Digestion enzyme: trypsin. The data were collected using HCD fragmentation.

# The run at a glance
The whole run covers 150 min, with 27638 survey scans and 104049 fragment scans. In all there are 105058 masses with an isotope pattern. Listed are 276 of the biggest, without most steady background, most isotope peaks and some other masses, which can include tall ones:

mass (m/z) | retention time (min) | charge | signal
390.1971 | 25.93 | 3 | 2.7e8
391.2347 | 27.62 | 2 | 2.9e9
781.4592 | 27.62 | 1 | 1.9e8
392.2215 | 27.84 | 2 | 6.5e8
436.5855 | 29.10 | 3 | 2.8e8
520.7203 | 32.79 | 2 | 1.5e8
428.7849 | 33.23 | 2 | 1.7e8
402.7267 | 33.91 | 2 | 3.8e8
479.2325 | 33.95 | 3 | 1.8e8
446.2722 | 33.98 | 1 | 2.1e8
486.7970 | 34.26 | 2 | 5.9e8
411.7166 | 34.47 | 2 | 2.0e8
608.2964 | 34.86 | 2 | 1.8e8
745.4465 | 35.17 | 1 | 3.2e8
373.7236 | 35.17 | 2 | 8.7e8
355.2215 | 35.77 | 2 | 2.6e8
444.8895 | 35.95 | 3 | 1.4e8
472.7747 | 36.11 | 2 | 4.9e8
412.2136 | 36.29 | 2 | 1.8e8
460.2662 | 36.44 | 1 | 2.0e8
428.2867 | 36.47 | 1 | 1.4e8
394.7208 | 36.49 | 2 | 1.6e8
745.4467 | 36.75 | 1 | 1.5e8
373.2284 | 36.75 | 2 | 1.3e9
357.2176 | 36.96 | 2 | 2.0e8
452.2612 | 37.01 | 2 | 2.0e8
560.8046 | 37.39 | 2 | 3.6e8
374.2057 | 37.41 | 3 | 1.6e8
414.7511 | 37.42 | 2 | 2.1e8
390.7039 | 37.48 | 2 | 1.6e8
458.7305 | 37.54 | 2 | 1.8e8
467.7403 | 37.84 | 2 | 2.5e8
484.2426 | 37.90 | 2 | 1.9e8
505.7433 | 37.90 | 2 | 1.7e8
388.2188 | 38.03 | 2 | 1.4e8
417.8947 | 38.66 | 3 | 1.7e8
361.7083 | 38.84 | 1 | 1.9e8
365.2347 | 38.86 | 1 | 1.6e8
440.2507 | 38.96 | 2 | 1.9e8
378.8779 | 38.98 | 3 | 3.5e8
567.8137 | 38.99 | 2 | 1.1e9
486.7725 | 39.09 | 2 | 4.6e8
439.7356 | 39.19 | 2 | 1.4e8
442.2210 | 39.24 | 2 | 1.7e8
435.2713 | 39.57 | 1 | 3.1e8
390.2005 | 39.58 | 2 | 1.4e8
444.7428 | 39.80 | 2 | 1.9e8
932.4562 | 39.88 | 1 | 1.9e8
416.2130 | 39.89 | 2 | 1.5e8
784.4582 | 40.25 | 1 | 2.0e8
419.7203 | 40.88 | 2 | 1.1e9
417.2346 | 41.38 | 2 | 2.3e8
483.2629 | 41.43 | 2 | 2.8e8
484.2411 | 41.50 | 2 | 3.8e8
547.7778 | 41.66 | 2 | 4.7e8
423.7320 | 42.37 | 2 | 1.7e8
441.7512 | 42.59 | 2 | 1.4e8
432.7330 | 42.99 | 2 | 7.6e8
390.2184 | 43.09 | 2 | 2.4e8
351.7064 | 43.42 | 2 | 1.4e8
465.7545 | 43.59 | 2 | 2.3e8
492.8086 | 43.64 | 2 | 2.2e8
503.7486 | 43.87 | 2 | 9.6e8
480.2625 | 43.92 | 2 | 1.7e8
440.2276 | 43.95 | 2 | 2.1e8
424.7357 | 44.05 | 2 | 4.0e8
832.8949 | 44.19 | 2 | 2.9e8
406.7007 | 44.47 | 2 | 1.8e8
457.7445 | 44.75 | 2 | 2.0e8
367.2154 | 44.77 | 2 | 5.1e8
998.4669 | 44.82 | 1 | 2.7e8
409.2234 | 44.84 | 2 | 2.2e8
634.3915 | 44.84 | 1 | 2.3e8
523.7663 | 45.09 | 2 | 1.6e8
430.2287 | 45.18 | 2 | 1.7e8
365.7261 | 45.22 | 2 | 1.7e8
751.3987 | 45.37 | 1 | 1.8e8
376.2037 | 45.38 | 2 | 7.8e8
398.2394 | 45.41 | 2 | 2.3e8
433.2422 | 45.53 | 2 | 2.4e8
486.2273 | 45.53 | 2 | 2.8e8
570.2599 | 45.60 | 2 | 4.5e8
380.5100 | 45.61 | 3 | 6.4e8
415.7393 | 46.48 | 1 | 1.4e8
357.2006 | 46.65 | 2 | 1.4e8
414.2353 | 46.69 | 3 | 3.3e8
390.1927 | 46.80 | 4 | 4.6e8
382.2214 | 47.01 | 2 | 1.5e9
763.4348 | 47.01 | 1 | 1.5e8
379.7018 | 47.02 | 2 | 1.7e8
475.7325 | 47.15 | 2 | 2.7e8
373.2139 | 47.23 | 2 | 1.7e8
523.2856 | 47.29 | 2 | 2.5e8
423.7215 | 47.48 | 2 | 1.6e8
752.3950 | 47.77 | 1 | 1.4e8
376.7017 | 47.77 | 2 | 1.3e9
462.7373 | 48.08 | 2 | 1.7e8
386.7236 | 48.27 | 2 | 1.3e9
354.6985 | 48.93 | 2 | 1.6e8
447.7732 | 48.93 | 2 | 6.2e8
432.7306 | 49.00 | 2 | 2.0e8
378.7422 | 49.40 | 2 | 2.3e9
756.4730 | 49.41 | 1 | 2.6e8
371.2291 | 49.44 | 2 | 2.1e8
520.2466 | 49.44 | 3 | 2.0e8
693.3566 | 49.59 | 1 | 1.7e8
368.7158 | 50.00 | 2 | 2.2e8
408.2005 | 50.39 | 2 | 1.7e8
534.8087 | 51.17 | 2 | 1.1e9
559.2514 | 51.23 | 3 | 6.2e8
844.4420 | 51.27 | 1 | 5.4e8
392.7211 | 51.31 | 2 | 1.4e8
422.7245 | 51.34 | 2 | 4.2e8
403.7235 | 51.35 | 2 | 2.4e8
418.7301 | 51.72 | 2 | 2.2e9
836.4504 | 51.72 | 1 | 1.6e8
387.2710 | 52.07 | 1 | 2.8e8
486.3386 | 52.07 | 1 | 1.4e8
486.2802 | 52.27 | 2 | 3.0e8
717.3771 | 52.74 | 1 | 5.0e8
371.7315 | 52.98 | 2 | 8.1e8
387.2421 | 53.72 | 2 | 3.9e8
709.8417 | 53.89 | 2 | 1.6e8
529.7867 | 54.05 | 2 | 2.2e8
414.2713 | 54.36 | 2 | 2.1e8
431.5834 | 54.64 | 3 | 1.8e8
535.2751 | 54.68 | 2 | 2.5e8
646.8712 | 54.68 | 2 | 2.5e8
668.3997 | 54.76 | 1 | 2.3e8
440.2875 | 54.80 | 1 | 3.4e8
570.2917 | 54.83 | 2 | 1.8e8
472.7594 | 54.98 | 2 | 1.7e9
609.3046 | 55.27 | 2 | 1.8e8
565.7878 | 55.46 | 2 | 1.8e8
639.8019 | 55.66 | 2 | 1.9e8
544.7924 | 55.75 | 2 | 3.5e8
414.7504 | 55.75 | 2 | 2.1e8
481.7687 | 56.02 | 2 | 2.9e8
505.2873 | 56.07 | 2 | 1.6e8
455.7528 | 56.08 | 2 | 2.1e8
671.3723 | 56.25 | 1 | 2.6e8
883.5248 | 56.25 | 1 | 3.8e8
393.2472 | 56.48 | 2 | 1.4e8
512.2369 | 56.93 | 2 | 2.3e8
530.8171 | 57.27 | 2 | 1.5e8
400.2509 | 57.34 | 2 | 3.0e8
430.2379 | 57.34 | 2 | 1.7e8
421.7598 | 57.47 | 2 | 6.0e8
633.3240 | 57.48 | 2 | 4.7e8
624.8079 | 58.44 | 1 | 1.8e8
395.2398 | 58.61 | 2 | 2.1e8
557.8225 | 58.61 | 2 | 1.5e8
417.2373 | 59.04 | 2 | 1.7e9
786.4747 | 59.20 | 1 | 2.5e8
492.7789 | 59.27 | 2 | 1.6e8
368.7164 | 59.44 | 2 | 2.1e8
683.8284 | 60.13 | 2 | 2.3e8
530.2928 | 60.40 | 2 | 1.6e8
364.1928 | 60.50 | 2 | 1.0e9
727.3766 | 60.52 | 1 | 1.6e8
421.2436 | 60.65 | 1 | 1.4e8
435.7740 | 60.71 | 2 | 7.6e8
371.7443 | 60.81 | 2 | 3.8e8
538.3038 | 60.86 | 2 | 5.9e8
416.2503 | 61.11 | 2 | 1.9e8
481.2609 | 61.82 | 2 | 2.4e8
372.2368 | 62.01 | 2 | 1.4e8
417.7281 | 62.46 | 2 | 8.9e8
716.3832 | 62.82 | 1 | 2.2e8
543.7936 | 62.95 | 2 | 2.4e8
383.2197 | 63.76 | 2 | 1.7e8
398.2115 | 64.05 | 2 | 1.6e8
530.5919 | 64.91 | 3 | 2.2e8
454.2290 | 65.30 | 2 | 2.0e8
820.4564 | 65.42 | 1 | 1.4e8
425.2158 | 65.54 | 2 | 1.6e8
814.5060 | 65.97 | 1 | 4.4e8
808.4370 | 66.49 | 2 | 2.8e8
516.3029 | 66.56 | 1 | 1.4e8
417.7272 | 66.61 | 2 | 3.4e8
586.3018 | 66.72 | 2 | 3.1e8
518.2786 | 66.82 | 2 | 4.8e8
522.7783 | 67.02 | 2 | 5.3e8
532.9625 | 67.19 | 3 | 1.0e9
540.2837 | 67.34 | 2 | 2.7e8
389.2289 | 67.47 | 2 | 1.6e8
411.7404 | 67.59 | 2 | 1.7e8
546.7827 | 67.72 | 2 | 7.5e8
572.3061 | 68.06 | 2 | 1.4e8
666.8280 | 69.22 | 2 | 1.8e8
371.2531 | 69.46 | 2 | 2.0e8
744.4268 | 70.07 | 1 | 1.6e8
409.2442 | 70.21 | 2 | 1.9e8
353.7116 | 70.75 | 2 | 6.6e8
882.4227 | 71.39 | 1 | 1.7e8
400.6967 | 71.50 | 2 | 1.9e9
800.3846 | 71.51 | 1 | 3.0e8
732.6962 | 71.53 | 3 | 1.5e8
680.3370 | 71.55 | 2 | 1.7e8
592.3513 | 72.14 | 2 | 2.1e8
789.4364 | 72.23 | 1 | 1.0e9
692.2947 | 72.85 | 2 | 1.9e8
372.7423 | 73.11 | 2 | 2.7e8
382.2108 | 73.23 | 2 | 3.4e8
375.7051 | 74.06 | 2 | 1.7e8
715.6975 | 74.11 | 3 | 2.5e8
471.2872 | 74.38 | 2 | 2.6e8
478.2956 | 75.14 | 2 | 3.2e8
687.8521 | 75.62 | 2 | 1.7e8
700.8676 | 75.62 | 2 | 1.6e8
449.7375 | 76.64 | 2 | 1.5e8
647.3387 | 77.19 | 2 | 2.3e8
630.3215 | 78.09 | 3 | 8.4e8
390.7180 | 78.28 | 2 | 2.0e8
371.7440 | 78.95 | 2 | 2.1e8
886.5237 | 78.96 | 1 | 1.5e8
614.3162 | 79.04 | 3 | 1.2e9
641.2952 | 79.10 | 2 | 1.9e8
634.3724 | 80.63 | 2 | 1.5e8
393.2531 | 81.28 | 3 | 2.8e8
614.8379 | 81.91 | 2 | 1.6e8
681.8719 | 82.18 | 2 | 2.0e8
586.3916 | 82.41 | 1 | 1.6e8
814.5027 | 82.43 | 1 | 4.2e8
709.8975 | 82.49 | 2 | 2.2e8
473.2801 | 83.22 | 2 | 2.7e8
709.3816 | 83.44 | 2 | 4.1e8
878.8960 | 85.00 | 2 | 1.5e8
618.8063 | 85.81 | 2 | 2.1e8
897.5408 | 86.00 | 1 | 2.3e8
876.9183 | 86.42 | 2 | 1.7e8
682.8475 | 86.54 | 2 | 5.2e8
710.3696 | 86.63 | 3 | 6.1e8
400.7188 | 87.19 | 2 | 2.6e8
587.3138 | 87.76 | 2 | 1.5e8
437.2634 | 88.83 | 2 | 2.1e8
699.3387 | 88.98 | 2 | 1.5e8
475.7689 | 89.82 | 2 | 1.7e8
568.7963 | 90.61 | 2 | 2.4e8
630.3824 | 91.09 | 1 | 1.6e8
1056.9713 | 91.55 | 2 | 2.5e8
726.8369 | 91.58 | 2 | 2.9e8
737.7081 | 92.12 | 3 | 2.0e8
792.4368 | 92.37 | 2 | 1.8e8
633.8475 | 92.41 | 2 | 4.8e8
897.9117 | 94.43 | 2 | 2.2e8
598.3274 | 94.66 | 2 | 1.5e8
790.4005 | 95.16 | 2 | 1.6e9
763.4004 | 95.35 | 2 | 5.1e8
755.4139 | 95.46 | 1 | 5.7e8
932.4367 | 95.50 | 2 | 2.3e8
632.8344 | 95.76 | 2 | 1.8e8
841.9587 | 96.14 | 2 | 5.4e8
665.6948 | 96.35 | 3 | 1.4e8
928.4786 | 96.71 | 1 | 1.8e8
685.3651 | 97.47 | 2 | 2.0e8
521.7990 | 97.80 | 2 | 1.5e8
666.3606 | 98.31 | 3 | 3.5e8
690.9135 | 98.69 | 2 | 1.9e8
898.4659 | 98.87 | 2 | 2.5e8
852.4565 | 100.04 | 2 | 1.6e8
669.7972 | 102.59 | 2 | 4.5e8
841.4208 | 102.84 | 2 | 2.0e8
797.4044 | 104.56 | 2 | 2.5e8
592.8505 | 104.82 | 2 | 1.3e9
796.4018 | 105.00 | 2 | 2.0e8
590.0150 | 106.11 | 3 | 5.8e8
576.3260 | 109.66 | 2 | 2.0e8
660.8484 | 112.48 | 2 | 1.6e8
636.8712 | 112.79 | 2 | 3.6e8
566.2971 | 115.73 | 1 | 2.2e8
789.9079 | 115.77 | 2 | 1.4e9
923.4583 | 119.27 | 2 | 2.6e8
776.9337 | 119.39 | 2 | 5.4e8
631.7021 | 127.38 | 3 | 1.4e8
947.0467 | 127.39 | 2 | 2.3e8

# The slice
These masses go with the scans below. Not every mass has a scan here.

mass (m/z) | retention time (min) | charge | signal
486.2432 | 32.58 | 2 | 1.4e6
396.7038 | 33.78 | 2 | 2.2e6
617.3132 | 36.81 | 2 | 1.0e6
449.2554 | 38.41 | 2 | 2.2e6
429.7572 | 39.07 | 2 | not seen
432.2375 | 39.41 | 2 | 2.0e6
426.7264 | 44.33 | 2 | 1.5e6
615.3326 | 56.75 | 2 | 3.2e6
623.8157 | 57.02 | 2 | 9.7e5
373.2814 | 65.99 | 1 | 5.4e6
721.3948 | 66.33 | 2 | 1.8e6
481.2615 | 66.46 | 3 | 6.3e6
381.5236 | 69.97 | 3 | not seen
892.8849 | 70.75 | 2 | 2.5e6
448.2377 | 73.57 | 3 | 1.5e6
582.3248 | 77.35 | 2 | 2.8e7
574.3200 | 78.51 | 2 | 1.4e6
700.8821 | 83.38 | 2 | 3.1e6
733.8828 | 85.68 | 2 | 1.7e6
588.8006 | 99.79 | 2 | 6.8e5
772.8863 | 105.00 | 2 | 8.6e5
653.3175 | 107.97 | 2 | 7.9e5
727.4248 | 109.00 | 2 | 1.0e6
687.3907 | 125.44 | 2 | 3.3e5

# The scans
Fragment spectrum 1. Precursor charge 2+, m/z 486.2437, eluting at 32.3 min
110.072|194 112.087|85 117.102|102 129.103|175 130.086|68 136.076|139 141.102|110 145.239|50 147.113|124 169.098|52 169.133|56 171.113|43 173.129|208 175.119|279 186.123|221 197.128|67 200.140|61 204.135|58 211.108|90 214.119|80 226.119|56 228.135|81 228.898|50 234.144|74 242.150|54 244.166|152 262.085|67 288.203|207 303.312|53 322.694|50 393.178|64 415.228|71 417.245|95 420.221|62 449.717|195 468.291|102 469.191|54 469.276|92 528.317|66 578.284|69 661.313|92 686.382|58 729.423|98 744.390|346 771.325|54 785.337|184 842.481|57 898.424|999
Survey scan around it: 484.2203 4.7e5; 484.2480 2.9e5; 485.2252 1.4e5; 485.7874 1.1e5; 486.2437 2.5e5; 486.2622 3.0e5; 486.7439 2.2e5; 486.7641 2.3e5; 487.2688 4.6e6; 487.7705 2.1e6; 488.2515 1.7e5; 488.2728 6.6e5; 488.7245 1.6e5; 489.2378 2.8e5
Suggested sequence: unidentified

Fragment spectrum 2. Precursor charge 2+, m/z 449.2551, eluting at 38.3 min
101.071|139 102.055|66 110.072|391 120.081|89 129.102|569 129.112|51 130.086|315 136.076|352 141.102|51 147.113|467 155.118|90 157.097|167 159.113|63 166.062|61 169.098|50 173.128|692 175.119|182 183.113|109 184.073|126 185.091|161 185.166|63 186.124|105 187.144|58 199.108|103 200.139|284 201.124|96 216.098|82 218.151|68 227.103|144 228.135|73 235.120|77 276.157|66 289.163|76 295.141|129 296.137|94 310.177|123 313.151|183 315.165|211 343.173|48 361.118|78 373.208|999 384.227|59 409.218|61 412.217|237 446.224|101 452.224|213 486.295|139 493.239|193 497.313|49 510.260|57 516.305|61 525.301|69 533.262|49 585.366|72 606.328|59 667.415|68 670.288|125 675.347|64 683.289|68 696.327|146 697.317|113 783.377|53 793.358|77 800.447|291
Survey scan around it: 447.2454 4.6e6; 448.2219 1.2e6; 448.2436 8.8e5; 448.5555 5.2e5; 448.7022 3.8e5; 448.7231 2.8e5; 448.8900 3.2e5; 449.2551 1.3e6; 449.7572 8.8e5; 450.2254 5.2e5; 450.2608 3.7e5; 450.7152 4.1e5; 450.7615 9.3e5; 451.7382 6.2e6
Suggested sequence: PSQVIPEK - 0.99
Annotation: y3 373.208, y1-H2O 129.102, y1 147.113, y1-NH3 130.086, y7 800.447, b4 412.217, SQV internal 315.165, b3 313.151, a2 157.097, b2 185.091, y4 486.295, imm. Q 101.071, b3-H2O 295.141, y5 585.366, b5 525.301, imm. E 102.055, y2 276.157

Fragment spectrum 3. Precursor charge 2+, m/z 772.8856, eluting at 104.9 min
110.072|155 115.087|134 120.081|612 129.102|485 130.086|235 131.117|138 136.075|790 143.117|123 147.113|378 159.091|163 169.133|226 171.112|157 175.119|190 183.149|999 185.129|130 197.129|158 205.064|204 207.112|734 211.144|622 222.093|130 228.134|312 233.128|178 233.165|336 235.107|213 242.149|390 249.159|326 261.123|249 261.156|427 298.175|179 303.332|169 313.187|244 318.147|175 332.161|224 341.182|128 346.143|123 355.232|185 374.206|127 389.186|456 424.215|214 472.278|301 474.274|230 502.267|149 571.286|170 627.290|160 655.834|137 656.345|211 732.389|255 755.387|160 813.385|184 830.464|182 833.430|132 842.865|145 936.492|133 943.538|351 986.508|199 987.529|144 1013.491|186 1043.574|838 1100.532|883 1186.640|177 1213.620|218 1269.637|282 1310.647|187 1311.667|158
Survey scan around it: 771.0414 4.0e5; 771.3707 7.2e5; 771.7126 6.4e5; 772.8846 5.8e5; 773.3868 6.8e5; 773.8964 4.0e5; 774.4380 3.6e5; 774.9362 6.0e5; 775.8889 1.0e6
Suggested sequence: SFPLSSLNQFYNK - 0.90
Annotation: y9 1100.532, imm. Y 136.075, a2 207.112, imm. F 120.081, y1-H2O 129.102, y2 261.156, y1 147.113, b7 732.389, y1-NH3 130.086, b3 332.161, y10 1213.620, y3 424.215, b2 235.107, y8 1013.491, y6 813.385, PLS internal 298.175, y4 571.286, y11++ 655.834

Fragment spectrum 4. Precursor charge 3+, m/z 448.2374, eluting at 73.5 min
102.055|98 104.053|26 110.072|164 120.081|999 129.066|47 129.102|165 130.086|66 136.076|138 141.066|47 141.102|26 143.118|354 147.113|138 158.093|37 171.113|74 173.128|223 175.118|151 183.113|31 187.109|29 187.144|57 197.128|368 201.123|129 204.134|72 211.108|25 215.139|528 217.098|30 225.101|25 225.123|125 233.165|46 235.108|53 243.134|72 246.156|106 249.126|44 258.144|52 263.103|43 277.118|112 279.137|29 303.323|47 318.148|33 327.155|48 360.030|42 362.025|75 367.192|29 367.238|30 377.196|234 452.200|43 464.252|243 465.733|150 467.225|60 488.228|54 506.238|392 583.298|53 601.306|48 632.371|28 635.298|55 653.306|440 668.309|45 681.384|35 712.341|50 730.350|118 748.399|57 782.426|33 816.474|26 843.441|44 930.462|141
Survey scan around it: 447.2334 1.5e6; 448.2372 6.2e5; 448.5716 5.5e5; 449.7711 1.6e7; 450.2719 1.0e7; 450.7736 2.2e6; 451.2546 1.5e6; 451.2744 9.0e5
Suggested sequence: ELGISLEHPYGK - 0.99
Annotation: a2 215.139, y4 464.252, y1-H2O 129.102, imm. H 110.072, y8++ 465.733, y8 930.462, y1 147.113, imm. Y 136.076, b2-H2O 225.123, y6 730.350, a1 102.055, b2 243.134, y2 204.134, y1-NH3 130.086, SLEH internal 467.225, GIS internal 258.144, y6-H2O 712.341, y5 601.306, y7 843.441, y2-NH3 187.109, y3 367.192

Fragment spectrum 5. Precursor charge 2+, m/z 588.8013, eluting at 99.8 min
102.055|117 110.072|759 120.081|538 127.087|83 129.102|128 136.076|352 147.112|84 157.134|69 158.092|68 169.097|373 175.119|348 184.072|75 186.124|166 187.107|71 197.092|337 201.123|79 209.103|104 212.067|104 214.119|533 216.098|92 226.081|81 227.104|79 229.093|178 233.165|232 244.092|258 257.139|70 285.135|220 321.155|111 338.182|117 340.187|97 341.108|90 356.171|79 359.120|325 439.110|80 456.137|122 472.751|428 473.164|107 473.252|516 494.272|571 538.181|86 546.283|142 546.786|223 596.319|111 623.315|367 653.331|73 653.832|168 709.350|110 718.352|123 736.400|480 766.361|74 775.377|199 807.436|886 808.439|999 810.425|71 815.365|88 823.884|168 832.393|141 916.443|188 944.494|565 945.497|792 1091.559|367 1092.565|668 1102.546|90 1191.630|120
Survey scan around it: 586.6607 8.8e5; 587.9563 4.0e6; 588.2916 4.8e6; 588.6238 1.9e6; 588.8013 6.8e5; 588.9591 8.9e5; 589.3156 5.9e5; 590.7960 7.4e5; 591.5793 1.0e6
Suggested sequence: no reliable match

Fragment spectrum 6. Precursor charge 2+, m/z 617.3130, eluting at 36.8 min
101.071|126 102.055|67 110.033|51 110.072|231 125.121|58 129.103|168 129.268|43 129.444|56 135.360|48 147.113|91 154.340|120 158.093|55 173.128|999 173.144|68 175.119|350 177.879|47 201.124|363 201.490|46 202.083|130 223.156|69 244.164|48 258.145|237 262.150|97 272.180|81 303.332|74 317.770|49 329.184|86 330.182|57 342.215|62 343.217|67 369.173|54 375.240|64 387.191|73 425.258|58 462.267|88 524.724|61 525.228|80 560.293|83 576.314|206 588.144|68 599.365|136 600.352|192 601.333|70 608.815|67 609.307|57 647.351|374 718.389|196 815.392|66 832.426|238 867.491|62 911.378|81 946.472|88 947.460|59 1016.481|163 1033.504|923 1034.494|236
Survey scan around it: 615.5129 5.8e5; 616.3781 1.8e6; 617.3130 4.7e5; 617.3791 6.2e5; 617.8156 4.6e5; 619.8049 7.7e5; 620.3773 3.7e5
Suggested sequence: TVSNNAANSLSR - 0.99
Annotation: a2 173.128, y10 1033.504, y6 647.351, b2 201.124, y1 175.119, y8 832.426, y5 576.314, y7 718.389, y10-NH3 1016.481, SN internal 202.083, y2 262.150, y4 462.267, y9 946.472, y8-NH3 815.392, y3 375.240, y1-NH3 158.093

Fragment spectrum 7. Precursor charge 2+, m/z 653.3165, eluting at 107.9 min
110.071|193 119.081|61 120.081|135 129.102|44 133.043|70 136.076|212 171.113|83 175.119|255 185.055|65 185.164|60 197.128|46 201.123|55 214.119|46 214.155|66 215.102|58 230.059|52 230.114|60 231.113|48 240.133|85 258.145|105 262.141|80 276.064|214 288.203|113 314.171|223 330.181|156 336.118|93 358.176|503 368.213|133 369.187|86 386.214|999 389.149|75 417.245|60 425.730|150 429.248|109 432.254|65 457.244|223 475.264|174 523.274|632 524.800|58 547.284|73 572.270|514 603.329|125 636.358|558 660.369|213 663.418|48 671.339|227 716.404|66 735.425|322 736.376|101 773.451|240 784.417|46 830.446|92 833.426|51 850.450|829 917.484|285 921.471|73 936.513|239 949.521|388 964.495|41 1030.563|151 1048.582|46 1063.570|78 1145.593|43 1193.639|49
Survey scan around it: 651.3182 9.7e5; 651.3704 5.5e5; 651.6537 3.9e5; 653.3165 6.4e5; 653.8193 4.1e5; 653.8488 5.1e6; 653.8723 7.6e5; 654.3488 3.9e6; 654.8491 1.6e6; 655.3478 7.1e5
Suggested sequence: C(+57.02)DLSNLWEIR - 0.90
Annotation: y7 917.484, y1 175.119, b2 276.064, y8 1030.563, y4 603.329, y2 288.203, y6 830.446, b3 389.149, a1 133.043, y5 716.404, y3 417.245, y9 1145.593
Probably mixed in: LGSLYIIDSIGR/2 at m/z 653.87, with b2 171.113, b3 258.145, y4 432.254, y5 547.284, y6 660.369, y7 773.451, y8 936.513

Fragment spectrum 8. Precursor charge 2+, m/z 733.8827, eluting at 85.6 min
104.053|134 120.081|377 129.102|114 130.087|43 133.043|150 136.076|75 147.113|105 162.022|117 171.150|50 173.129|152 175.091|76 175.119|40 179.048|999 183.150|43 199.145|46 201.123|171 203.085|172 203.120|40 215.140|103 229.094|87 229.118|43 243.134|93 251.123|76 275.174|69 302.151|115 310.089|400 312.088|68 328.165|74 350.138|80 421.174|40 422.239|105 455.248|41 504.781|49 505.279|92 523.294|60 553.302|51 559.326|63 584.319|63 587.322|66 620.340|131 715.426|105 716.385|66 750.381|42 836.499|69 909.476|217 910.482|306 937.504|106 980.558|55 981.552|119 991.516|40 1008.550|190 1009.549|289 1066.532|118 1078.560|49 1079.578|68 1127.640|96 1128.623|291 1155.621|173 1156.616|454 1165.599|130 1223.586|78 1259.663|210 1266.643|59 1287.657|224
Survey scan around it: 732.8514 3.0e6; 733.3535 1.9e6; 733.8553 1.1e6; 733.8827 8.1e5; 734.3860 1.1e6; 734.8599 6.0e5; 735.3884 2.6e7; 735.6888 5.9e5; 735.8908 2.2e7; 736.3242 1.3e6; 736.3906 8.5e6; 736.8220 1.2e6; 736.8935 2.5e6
Suggested sequence: SITSSLQNVENFK - 0.90
Annotation: imm. F 120.081, b2 201.123, a2 173.129, y10 1165.599, y1-H2O 129.102, y1 147.113, y11 1266.643, y9 1078.560, y1-NH3 130.087, y6 750.381, y8 991.516

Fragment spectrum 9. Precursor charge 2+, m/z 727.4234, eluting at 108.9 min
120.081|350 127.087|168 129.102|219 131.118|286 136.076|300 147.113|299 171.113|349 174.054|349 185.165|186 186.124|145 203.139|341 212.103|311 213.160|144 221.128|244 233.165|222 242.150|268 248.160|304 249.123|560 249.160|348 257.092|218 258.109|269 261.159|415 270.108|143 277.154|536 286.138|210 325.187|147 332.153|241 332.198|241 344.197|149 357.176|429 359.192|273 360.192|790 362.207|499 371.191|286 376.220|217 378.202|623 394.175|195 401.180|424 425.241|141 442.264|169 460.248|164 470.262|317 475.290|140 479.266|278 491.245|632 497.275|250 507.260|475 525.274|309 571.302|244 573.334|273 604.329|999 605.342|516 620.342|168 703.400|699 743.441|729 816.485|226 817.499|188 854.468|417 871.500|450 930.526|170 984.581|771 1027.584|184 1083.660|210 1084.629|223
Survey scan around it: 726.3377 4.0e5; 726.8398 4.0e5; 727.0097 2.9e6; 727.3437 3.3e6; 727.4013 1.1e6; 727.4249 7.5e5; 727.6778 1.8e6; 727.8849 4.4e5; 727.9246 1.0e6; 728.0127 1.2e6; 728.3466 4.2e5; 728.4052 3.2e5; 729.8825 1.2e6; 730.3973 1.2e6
Suggested sequence: IGAEVLQGLLQGGAK - 0.99
Annotation: y10 984.581, y8 743.441, y9 871.500, GAEV internal 357.176, y9-NH3 854.468, b2 171.113, b5 470.262, y1 147.113, b4 371.191, y6 573.334, GAE internal 258.109, b3 242.150, y4 332.198, y1-H2O 129.102, y11 1083.660, a5 442.264, y5 460.248

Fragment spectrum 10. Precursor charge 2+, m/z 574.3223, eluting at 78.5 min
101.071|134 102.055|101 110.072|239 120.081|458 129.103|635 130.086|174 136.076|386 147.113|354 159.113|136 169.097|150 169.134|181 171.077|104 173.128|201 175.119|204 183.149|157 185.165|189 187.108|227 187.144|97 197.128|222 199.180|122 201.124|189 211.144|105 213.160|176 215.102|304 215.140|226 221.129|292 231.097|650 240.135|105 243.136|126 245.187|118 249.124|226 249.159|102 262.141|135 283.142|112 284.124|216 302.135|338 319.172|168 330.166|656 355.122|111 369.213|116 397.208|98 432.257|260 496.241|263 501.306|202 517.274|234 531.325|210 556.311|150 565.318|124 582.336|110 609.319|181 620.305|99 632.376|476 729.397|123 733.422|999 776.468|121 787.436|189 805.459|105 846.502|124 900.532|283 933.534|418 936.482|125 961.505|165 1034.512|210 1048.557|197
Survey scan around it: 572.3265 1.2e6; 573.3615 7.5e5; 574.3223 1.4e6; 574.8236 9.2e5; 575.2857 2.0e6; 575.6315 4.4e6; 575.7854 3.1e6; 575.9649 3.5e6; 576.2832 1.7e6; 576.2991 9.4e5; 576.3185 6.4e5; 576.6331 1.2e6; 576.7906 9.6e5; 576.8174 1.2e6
Suggested sequence: VDSLTTVISGR - 0.99
Annotation: y7 733.422, y6 632.376, y9 933.534, b3 302.135, b2 215.102, y4 432.257, a2 187.108, b3-H2O 284.124, y5 531.325, y1 175.119, y10 1048.557, y3 319.172, y8 846.502, precursor-H2O++ 565.318, b4-H2O 397.208

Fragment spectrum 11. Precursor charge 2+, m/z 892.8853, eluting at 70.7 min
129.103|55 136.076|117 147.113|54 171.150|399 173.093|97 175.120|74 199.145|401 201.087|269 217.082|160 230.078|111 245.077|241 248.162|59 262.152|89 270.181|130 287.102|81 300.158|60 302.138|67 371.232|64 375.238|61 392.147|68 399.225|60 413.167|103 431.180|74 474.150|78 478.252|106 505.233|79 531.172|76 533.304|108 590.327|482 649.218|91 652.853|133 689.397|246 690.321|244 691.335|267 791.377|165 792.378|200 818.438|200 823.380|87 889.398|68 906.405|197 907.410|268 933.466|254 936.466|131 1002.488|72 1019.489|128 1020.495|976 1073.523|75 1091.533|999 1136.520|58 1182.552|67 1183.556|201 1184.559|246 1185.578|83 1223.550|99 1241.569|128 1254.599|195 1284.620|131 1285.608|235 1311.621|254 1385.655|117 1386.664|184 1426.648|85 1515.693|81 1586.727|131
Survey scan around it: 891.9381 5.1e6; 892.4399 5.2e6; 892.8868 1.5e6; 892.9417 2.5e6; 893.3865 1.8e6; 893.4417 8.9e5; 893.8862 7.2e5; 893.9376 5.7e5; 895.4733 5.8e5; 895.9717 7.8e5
Suggested sequence: DENDGYASDEVGGTLSR - 0.99
Annotation: y11 1091.533, y10 1020.495, y6 590.327, y9 933.466, y13 1311.621, y7 689.397, b2 245.077, y8 818.438, y12 1254.599, a2 217.082, imm. Y 136.076, ND internal 230.078, y5 533.304, y2 262.152, y14 1426.648, NDG internal 287.102, b4 474.150, b5 531.172, y11-H2O 1073.523, SDEV internal 431.180, y1 175.120, y10-H2O 1002.488, y3 375.238

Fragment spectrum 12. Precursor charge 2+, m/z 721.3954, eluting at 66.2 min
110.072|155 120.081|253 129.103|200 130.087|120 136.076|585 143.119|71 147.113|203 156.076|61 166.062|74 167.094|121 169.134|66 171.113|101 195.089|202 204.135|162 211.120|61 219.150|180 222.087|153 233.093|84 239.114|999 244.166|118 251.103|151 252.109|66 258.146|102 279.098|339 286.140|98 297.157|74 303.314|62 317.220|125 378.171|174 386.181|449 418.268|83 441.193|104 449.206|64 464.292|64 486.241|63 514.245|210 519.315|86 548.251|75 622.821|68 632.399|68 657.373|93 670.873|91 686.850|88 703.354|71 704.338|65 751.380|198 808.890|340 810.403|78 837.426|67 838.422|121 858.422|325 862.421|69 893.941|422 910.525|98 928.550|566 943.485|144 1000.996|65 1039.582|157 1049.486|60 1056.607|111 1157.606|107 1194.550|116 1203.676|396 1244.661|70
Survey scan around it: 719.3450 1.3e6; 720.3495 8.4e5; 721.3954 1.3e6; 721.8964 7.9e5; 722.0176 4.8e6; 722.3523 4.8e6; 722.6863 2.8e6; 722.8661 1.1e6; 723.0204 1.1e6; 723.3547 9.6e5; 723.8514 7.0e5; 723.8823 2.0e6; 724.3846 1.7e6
Suggested sequence: THFQPAQLTTLGK - 0.99
Annotation: b2 239.114, y9 928.550, b3 386.181, y11 1203.676, imm. F 120.081, b4 514.245, y1 147.113, y1-H2O 129.103, y2 204.135, y10-NH3 1039.582, imm. H 110.072, y3 317.220, y1-NH3 130.087, y10 1056.607, LG internal 171.113, y12++ 670.873, y5 519.315, y4 418.268, QPA internal 297.157, LG-CO internal 143.119, y6 632.399, a2 211.120

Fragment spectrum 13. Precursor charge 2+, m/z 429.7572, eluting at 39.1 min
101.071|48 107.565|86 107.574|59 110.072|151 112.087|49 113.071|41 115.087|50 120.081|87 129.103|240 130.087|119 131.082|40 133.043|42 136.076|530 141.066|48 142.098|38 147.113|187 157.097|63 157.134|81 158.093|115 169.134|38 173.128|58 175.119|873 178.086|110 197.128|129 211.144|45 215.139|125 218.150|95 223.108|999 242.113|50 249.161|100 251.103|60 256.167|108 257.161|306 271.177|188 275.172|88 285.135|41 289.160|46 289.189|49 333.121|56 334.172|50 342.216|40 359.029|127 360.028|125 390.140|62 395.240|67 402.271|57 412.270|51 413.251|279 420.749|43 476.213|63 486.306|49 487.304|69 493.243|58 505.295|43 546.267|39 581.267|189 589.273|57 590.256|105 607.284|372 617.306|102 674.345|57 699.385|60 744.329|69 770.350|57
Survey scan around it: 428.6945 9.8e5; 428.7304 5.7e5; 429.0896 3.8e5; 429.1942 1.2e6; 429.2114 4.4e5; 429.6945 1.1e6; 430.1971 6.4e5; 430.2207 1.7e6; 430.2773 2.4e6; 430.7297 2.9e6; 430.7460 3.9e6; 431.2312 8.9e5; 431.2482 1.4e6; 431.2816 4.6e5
Suggested sequence: no confident match

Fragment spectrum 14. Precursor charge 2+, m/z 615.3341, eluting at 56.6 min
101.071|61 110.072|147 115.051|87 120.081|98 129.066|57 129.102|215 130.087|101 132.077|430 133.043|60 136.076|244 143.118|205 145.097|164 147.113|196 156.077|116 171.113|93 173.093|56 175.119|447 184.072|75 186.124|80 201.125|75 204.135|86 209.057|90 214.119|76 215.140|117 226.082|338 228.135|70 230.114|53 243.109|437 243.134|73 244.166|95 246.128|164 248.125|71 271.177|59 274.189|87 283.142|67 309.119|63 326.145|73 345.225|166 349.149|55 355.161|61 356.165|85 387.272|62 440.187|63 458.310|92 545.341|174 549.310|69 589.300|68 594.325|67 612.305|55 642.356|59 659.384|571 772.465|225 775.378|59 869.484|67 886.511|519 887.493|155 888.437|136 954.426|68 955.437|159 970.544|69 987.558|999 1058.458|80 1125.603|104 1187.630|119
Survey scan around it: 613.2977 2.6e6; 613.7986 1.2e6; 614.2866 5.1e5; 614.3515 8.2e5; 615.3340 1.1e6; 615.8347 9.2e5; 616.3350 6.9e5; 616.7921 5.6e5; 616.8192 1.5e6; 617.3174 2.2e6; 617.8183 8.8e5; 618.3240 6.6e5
Suggested sequence: NQTNINSLAVR - 0.99
Annotation: y9 987.558, y6 659.384, y8 886.511, y1 175.119, b2 243.109, b2-NH3 226.082, y7 772.465, AV-CO internal 143.118, y5 545.341, y3 345.225, AV internal 171.113, y4 458.310, y2 274.189, SL internal 201.125, b3-H2O 326.145, NI internal 228.135, y10-H2O++ 549.310, y8-NH3 869.484, b4-H2O 440.187, imm. Q 101.071, y6-NH3 642.356, QT internal 230.114

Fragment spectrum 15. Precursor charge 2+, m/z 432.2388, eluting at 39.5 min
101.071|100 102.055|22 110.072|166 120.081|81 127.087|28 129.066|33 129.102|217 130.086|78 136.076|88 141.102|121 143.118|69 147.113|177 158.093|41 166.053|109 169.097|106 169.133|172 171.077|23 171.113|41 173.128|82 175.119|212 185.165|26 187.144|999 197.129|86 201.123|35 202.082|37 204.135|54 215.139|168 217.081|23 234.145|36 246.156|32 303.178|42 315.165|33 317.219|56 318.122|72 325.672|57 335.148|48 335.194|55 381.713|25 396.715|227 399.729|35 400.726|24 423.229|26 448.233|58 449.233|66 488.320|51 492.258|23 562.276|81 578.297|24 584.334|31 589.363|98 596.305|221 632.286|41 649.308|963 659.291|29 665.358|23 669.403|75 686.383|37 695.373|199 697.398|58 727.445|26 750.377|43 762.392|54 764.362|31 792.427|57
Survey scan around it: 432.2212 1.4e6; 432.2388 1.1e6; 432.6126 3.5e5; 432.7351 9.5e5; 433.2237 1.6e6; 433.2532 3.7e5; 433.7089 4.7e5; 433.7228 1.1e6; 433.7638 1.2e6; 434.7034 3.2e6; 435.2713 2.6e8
Suggested sequence: APVFNTSK - 0.90
Annotation: y7++ 396.715, y5 596.305, y1-H2O 129.102, y6 695.373, y1 147.113, a2 141.102, b2 169.097, imm. F 120.081, y1-NH3 130.086, y4 449.233, y7 792.427, y3 335.194, y2 234.145, precursor-H2O++ 423.229, y5-H2O 578.297

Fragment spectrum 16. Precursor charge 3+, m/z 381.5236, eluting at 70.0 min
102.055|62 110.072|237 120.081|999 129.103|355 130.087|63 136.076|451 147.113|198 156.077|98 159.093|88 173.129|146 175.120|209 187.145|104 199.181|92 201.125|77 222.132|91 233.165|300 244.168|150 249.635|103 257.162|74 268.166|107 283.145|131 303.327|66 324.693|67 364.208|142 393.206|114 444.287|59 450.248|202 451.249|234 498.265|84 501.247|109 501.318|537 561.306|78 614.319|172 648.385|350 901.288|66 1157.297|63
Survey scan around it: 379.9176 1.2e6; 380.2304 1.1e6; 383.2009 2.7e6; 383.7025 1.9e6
Suggested sequence: unknown

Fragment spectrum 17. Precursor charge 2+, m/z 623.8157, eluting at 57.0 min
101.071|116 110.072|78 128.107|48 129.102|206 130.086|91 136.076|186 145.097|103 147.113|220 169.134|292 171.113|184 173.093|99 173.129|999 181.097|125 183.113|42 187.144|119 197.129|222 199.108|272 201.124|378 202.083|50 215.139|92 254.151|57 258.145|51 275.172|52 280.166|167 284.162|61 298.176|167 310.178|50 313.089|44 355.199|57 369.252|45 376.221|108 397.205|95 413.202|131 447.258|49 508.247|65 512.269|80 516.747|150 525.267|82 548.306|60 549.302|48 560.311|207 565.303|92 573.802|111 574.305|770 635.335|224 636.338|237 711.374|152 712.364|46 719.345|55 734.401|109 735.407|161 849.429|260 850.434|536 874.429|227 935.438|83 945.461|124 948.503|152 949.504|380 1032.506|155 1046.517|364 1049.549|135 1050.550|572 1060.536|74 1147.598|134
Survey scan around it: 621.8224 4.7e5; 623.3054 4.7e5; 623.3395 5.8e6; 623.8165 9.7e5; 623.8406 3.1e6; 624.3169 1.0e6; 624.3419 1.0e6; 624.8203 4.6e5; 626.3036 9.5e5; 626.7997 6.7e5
Suggested sequence: TVTAYSVQSYK - 0.99
Annotation: a2 173.129, b8 850.434, b2 201.124, y9 1046.517, y7 874.429, y1 147.113, y1-H2O 129.102, imm. Y 136.076, y6 711.374, y8 945.461, imm. Q 101.071, y3 397.205, y1-NH3 130.086, y4 525.267, y4-NH3 508.247, b3-H2O 284.162, b4-H2O 355.199, y2 310.178, b2-H2O 183.113

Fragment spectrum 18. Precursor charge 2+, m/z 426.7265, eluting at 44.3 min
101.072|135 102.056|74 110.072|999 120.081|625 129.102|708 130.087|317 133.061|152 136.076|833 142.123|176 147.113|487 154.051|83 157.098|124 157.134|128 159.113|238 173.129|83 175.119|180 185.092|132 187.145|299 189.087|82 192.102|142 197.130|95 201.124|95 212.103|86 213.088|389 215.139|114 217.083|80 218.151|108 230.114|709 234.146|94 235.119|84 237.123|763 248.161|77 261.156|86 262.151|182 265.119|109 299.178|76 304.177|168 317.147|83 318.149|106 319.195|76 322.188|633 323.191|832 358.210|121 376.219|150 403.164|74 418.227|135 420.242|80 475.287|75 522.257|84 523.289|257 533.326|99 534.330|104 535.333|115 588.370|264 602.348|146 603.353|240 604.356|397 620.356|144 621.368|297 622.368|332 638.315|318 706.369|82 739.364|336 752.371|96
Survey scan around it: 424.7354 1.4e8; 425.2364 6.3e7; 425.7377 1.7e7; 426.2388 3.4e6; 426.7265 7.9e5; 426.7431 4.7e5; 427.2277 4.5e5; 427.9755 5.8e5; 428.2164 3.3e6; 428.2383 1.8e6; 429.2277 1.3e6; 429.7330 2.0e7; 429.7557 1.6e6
Suggested sequence: LTDFGTAK - 0.99
Annotation: GTA internal 230.114, y1-H2O 129.102, imm. F 120.081, y1 147.113, y7 739.364, y6 638.315, y1-NH3 130.087, a2 187.145, y5 523.289, y5++ 262.151, y4 376.219, y4-H2O 358.210, b2 215.139, y2 218.151, b2-H2O 197.130, y2-NH3 201.124, GTA-H2O internal 212.103, y3 319.195

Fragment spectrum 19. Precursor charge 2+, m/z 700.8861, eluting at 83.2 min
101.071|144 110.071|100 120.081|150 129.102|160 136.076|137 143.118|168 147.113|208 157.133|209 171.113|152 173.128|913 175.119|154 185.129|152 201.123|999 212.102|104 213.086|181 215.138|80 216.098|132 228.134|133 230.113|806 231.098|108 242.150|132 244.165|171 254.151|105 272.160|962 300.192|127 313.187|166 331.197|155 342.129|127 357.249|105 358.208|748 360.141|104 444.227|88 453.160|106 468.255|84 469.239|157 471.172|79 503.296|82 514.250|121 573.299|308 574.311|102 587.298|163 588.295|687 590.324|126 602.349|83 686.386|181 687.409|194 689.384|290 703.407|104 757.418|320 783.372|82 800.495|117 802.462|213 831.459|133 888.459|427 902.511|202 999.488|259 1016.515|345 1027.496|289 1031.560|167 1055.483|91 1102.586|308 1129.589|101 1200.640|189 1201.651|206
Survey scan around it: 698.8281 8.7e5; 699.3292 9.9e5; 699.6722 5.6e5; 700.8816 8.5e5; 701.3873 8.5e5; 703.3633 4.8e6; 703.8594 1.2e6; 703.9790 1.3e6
Suggested sequence: SIAIQMALSQPNK - 0.99
Annotation: b2 201.123, b3 272.160, a2 173.128, y3 358.208, y8 888.459, y9 1016.515, y7 757.418, y5 573.299, y9-NH3 999.488, IA-CO internal 157.133, y1 147.113, y11 iso1 1201.651, y11 1200.640, y6 686.386, a3 244.165, AIQ internal 313.187, y1-H2O 129.102, y4-NH3 469.239, IA internal 185.129, imm. Q 101.071, IQ internal 242.150, SQ internal 216.098, b3-H2O 254.151, PN internal 212.102, AIQM internal 444.227, y4-H2O 468.255

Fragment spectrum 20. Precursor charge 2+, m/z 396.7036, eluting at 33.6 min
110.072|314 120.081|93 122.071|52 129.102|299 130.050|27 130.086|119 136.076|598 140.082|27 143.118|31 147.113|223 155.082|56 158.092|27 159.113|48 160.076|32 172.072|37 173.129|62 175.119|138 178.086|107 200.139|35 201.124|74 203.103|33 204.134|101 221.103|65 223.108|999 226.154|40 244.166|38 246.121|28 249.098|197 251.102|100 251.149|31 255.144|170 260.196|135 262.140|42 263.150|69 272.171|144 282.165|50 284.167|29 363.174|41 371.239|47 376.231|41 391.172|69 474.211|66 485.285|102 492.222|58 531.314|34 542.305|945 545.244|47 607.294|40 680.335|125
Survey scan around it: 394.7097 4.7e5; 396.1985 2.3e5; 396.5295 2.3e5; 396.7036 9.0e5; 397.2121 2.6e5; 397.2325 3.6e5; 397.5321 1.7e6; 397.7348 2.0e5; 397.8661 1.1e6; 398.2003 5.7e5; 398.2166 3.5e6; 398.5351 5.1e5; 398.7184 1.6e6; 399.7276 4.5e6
Suggested sequence: SYGNVPR - 0.98
Annotation: a2 223.108, y5 542.305, imm. Y 136.076, y2-NH3 255.144, y2 272.171, y1 175.119, y4 485.285, b2 251.102, y3 371.239, GN internal 172.072, y1-NH3 158.092

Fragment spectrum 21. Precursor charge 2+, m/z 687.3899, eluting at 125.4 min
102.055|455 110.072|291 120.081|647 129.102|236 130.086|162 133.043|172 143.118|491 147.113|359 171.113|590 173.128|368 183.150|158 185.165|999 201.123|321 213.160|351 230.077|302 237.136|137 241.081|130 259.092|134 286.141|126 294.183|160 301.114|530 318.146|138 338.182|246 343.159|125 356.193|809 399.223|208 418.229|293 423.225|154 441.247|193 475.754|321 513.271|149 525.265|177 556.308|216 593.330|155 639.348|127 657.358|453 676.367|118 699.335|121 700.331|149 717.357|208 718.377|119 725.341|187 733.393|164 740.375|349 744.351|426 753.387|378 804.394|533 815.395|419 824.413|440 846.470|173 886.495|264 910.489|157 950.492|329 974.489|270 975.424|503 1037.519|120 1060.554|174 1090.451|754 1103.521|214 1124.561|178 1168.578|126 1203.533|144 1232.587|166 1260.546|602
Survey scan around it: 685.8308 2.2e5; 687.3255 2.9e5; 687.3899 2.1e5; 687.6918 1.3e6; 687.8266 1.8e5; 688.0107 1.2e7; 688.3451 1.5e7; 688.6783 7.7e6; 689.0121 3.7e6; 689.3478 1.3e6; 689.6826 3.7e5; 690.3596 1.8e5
Suggested sequence: TVLDVLAMIPSSK - 0.90
Annotation: a2 173.128, y1 147.113, b2 201.123, y4 418.229, y1-H2O 129.102, y8 846.470, y7 733.393, y1-NH3 130.086

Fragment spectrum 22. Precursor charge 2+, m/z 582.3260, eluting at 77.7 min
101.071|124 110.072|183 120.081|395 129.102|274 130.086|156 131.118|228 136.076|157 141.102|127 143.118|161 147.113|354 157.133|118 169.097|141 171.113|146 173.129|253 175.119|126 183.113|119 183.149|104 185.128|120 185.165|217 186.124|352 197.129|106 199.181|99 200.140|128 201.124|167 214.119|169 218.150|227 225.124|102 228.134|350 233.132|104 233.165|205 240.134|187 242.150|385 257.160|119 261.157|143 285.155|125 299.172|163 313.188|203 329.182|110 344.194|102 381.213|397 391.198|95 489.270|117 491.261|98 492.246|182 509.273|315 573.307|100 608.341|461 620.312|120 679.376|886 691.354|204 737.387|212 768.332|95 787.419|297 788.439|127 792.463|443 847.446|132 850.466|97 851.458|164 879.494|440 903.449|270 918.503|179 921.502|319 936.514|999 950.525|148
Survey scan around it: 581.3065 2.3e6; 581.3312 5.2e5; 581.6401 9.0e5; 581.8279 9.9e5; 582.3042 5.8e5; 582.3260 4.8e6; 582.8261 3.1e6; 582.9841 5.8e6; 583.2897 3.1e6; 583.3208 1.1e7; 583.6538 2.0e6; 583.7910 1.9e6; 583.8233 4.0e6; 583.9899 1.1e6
Suggested sequence: GGLGSLAVQYAK - 0.99
Annotation: y9 936.514, y6 679.376, y5 608.341, y7 792.463, y8 879.494, y3 381.213, y1 147.113, b3 228.134, y4 509.273, y1-H2O 129.102, y2 218.150, y4-NH3 492.246, y9-H2O 918.503, y2-NH3 201.124, AVQ internal 299.172, GL-CO internal 143.118, imm. Y 136.076, y1-NH3 130.086, GL internal 171.113, a3 200.140, b4 285.155, imm. Q 101.071, LA internal 185.128, a4 257.160, LA-CO internal 157.133, GSLA internal 329.182, y4-H2O 491.261, VQY internal 391.198

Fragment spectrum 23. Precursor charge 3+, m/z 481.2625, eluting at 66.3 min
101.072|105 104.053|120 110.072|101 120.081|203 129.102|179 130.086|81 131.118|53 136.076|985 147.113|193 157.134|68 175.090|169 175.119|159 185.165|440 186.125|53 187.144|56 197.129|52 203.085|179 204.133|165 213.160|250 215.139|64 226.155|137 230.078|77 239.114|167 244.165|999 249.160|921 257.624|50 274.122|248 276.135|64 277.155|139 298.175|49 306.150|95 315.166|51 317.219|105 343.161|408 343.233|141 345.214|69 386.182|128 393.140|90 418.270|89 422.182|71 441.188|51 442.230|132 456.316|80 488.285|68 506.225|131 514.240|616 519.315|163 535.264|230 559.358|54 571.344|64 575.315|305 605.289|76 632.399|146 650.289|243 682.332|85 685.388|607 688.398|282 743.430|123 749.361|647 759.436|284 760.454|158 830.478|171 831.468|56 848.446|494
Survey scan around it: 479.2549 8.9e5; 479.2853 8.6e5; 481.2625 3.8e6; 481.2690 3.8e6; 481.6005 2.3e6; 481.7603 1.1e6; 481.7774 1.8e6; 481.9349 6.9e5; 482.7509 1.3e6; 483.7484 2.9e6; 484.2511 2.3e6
The same neutral mass as scan 12, at another charge and at about the same time. The peaks in common include that scan's b3, b4, y1, y2, y3, y4, y5 and y6.
Suggested sequence: THFQPAQLTTLGK - 0.99
Annotation: b4 514.240, imm. F 120.081, y1 147.113, y1-H2O 129.102, b2 239.114, y2 204.133, y5 519.315, y7 760.454, y6 632.399, b3 386.182, y7-NH3 743.430, y3 317.219, imm. Q 101.072, imm. H 110.072, b5++ 306.150, y4 418.270, b6 682.332, y1-NH3 130.086, y2-H2O 186.125, b4++ 257.624

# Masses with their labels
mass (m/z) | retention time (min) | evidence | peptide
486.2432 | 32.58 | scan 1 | unlabelled
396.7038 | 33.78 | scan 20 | SYGNVPR
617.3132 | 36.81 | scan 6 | TVSNNAANSLSR
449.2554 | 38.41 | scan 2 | PSQVIPEK
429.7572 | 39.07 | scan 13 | unlabelled
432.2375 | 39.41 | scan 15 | APVFNTSK
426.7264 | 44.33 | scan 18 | LTDFGTAK
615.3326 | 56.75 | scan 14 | NQTNINSLAVR
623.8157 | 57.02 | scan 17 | TVTAYSVQSYK
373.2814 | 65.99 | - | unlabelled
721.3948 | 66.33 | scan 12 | THFQPAQLTTLGK
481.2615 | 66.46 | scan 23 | THFQPAQLTTLGK
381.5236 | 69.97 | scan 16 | unlabelled
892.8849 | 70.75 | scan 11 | DENDGYASDEVGGTLSR
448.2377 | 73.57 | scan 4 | ELGISLEHPYGK
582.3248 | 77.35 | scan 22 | GGLGSLAVQYAK
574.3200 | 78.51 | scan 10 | VDSLTTVISGR
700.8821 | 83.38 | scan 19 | SIAIQMALSQPNK
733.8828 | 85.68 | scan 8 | SITSSLQNVENFK
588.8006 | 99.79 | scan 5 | unlabelled
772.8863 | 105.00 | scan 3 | SFPLSSLNQFYNK
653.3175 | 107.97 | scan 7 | C(+57.02)DLSNLWEIR
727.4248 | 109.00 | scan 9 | IGAEVLQGLLQGGAK
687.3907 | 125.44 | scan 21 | TVLDVLAMIPSSK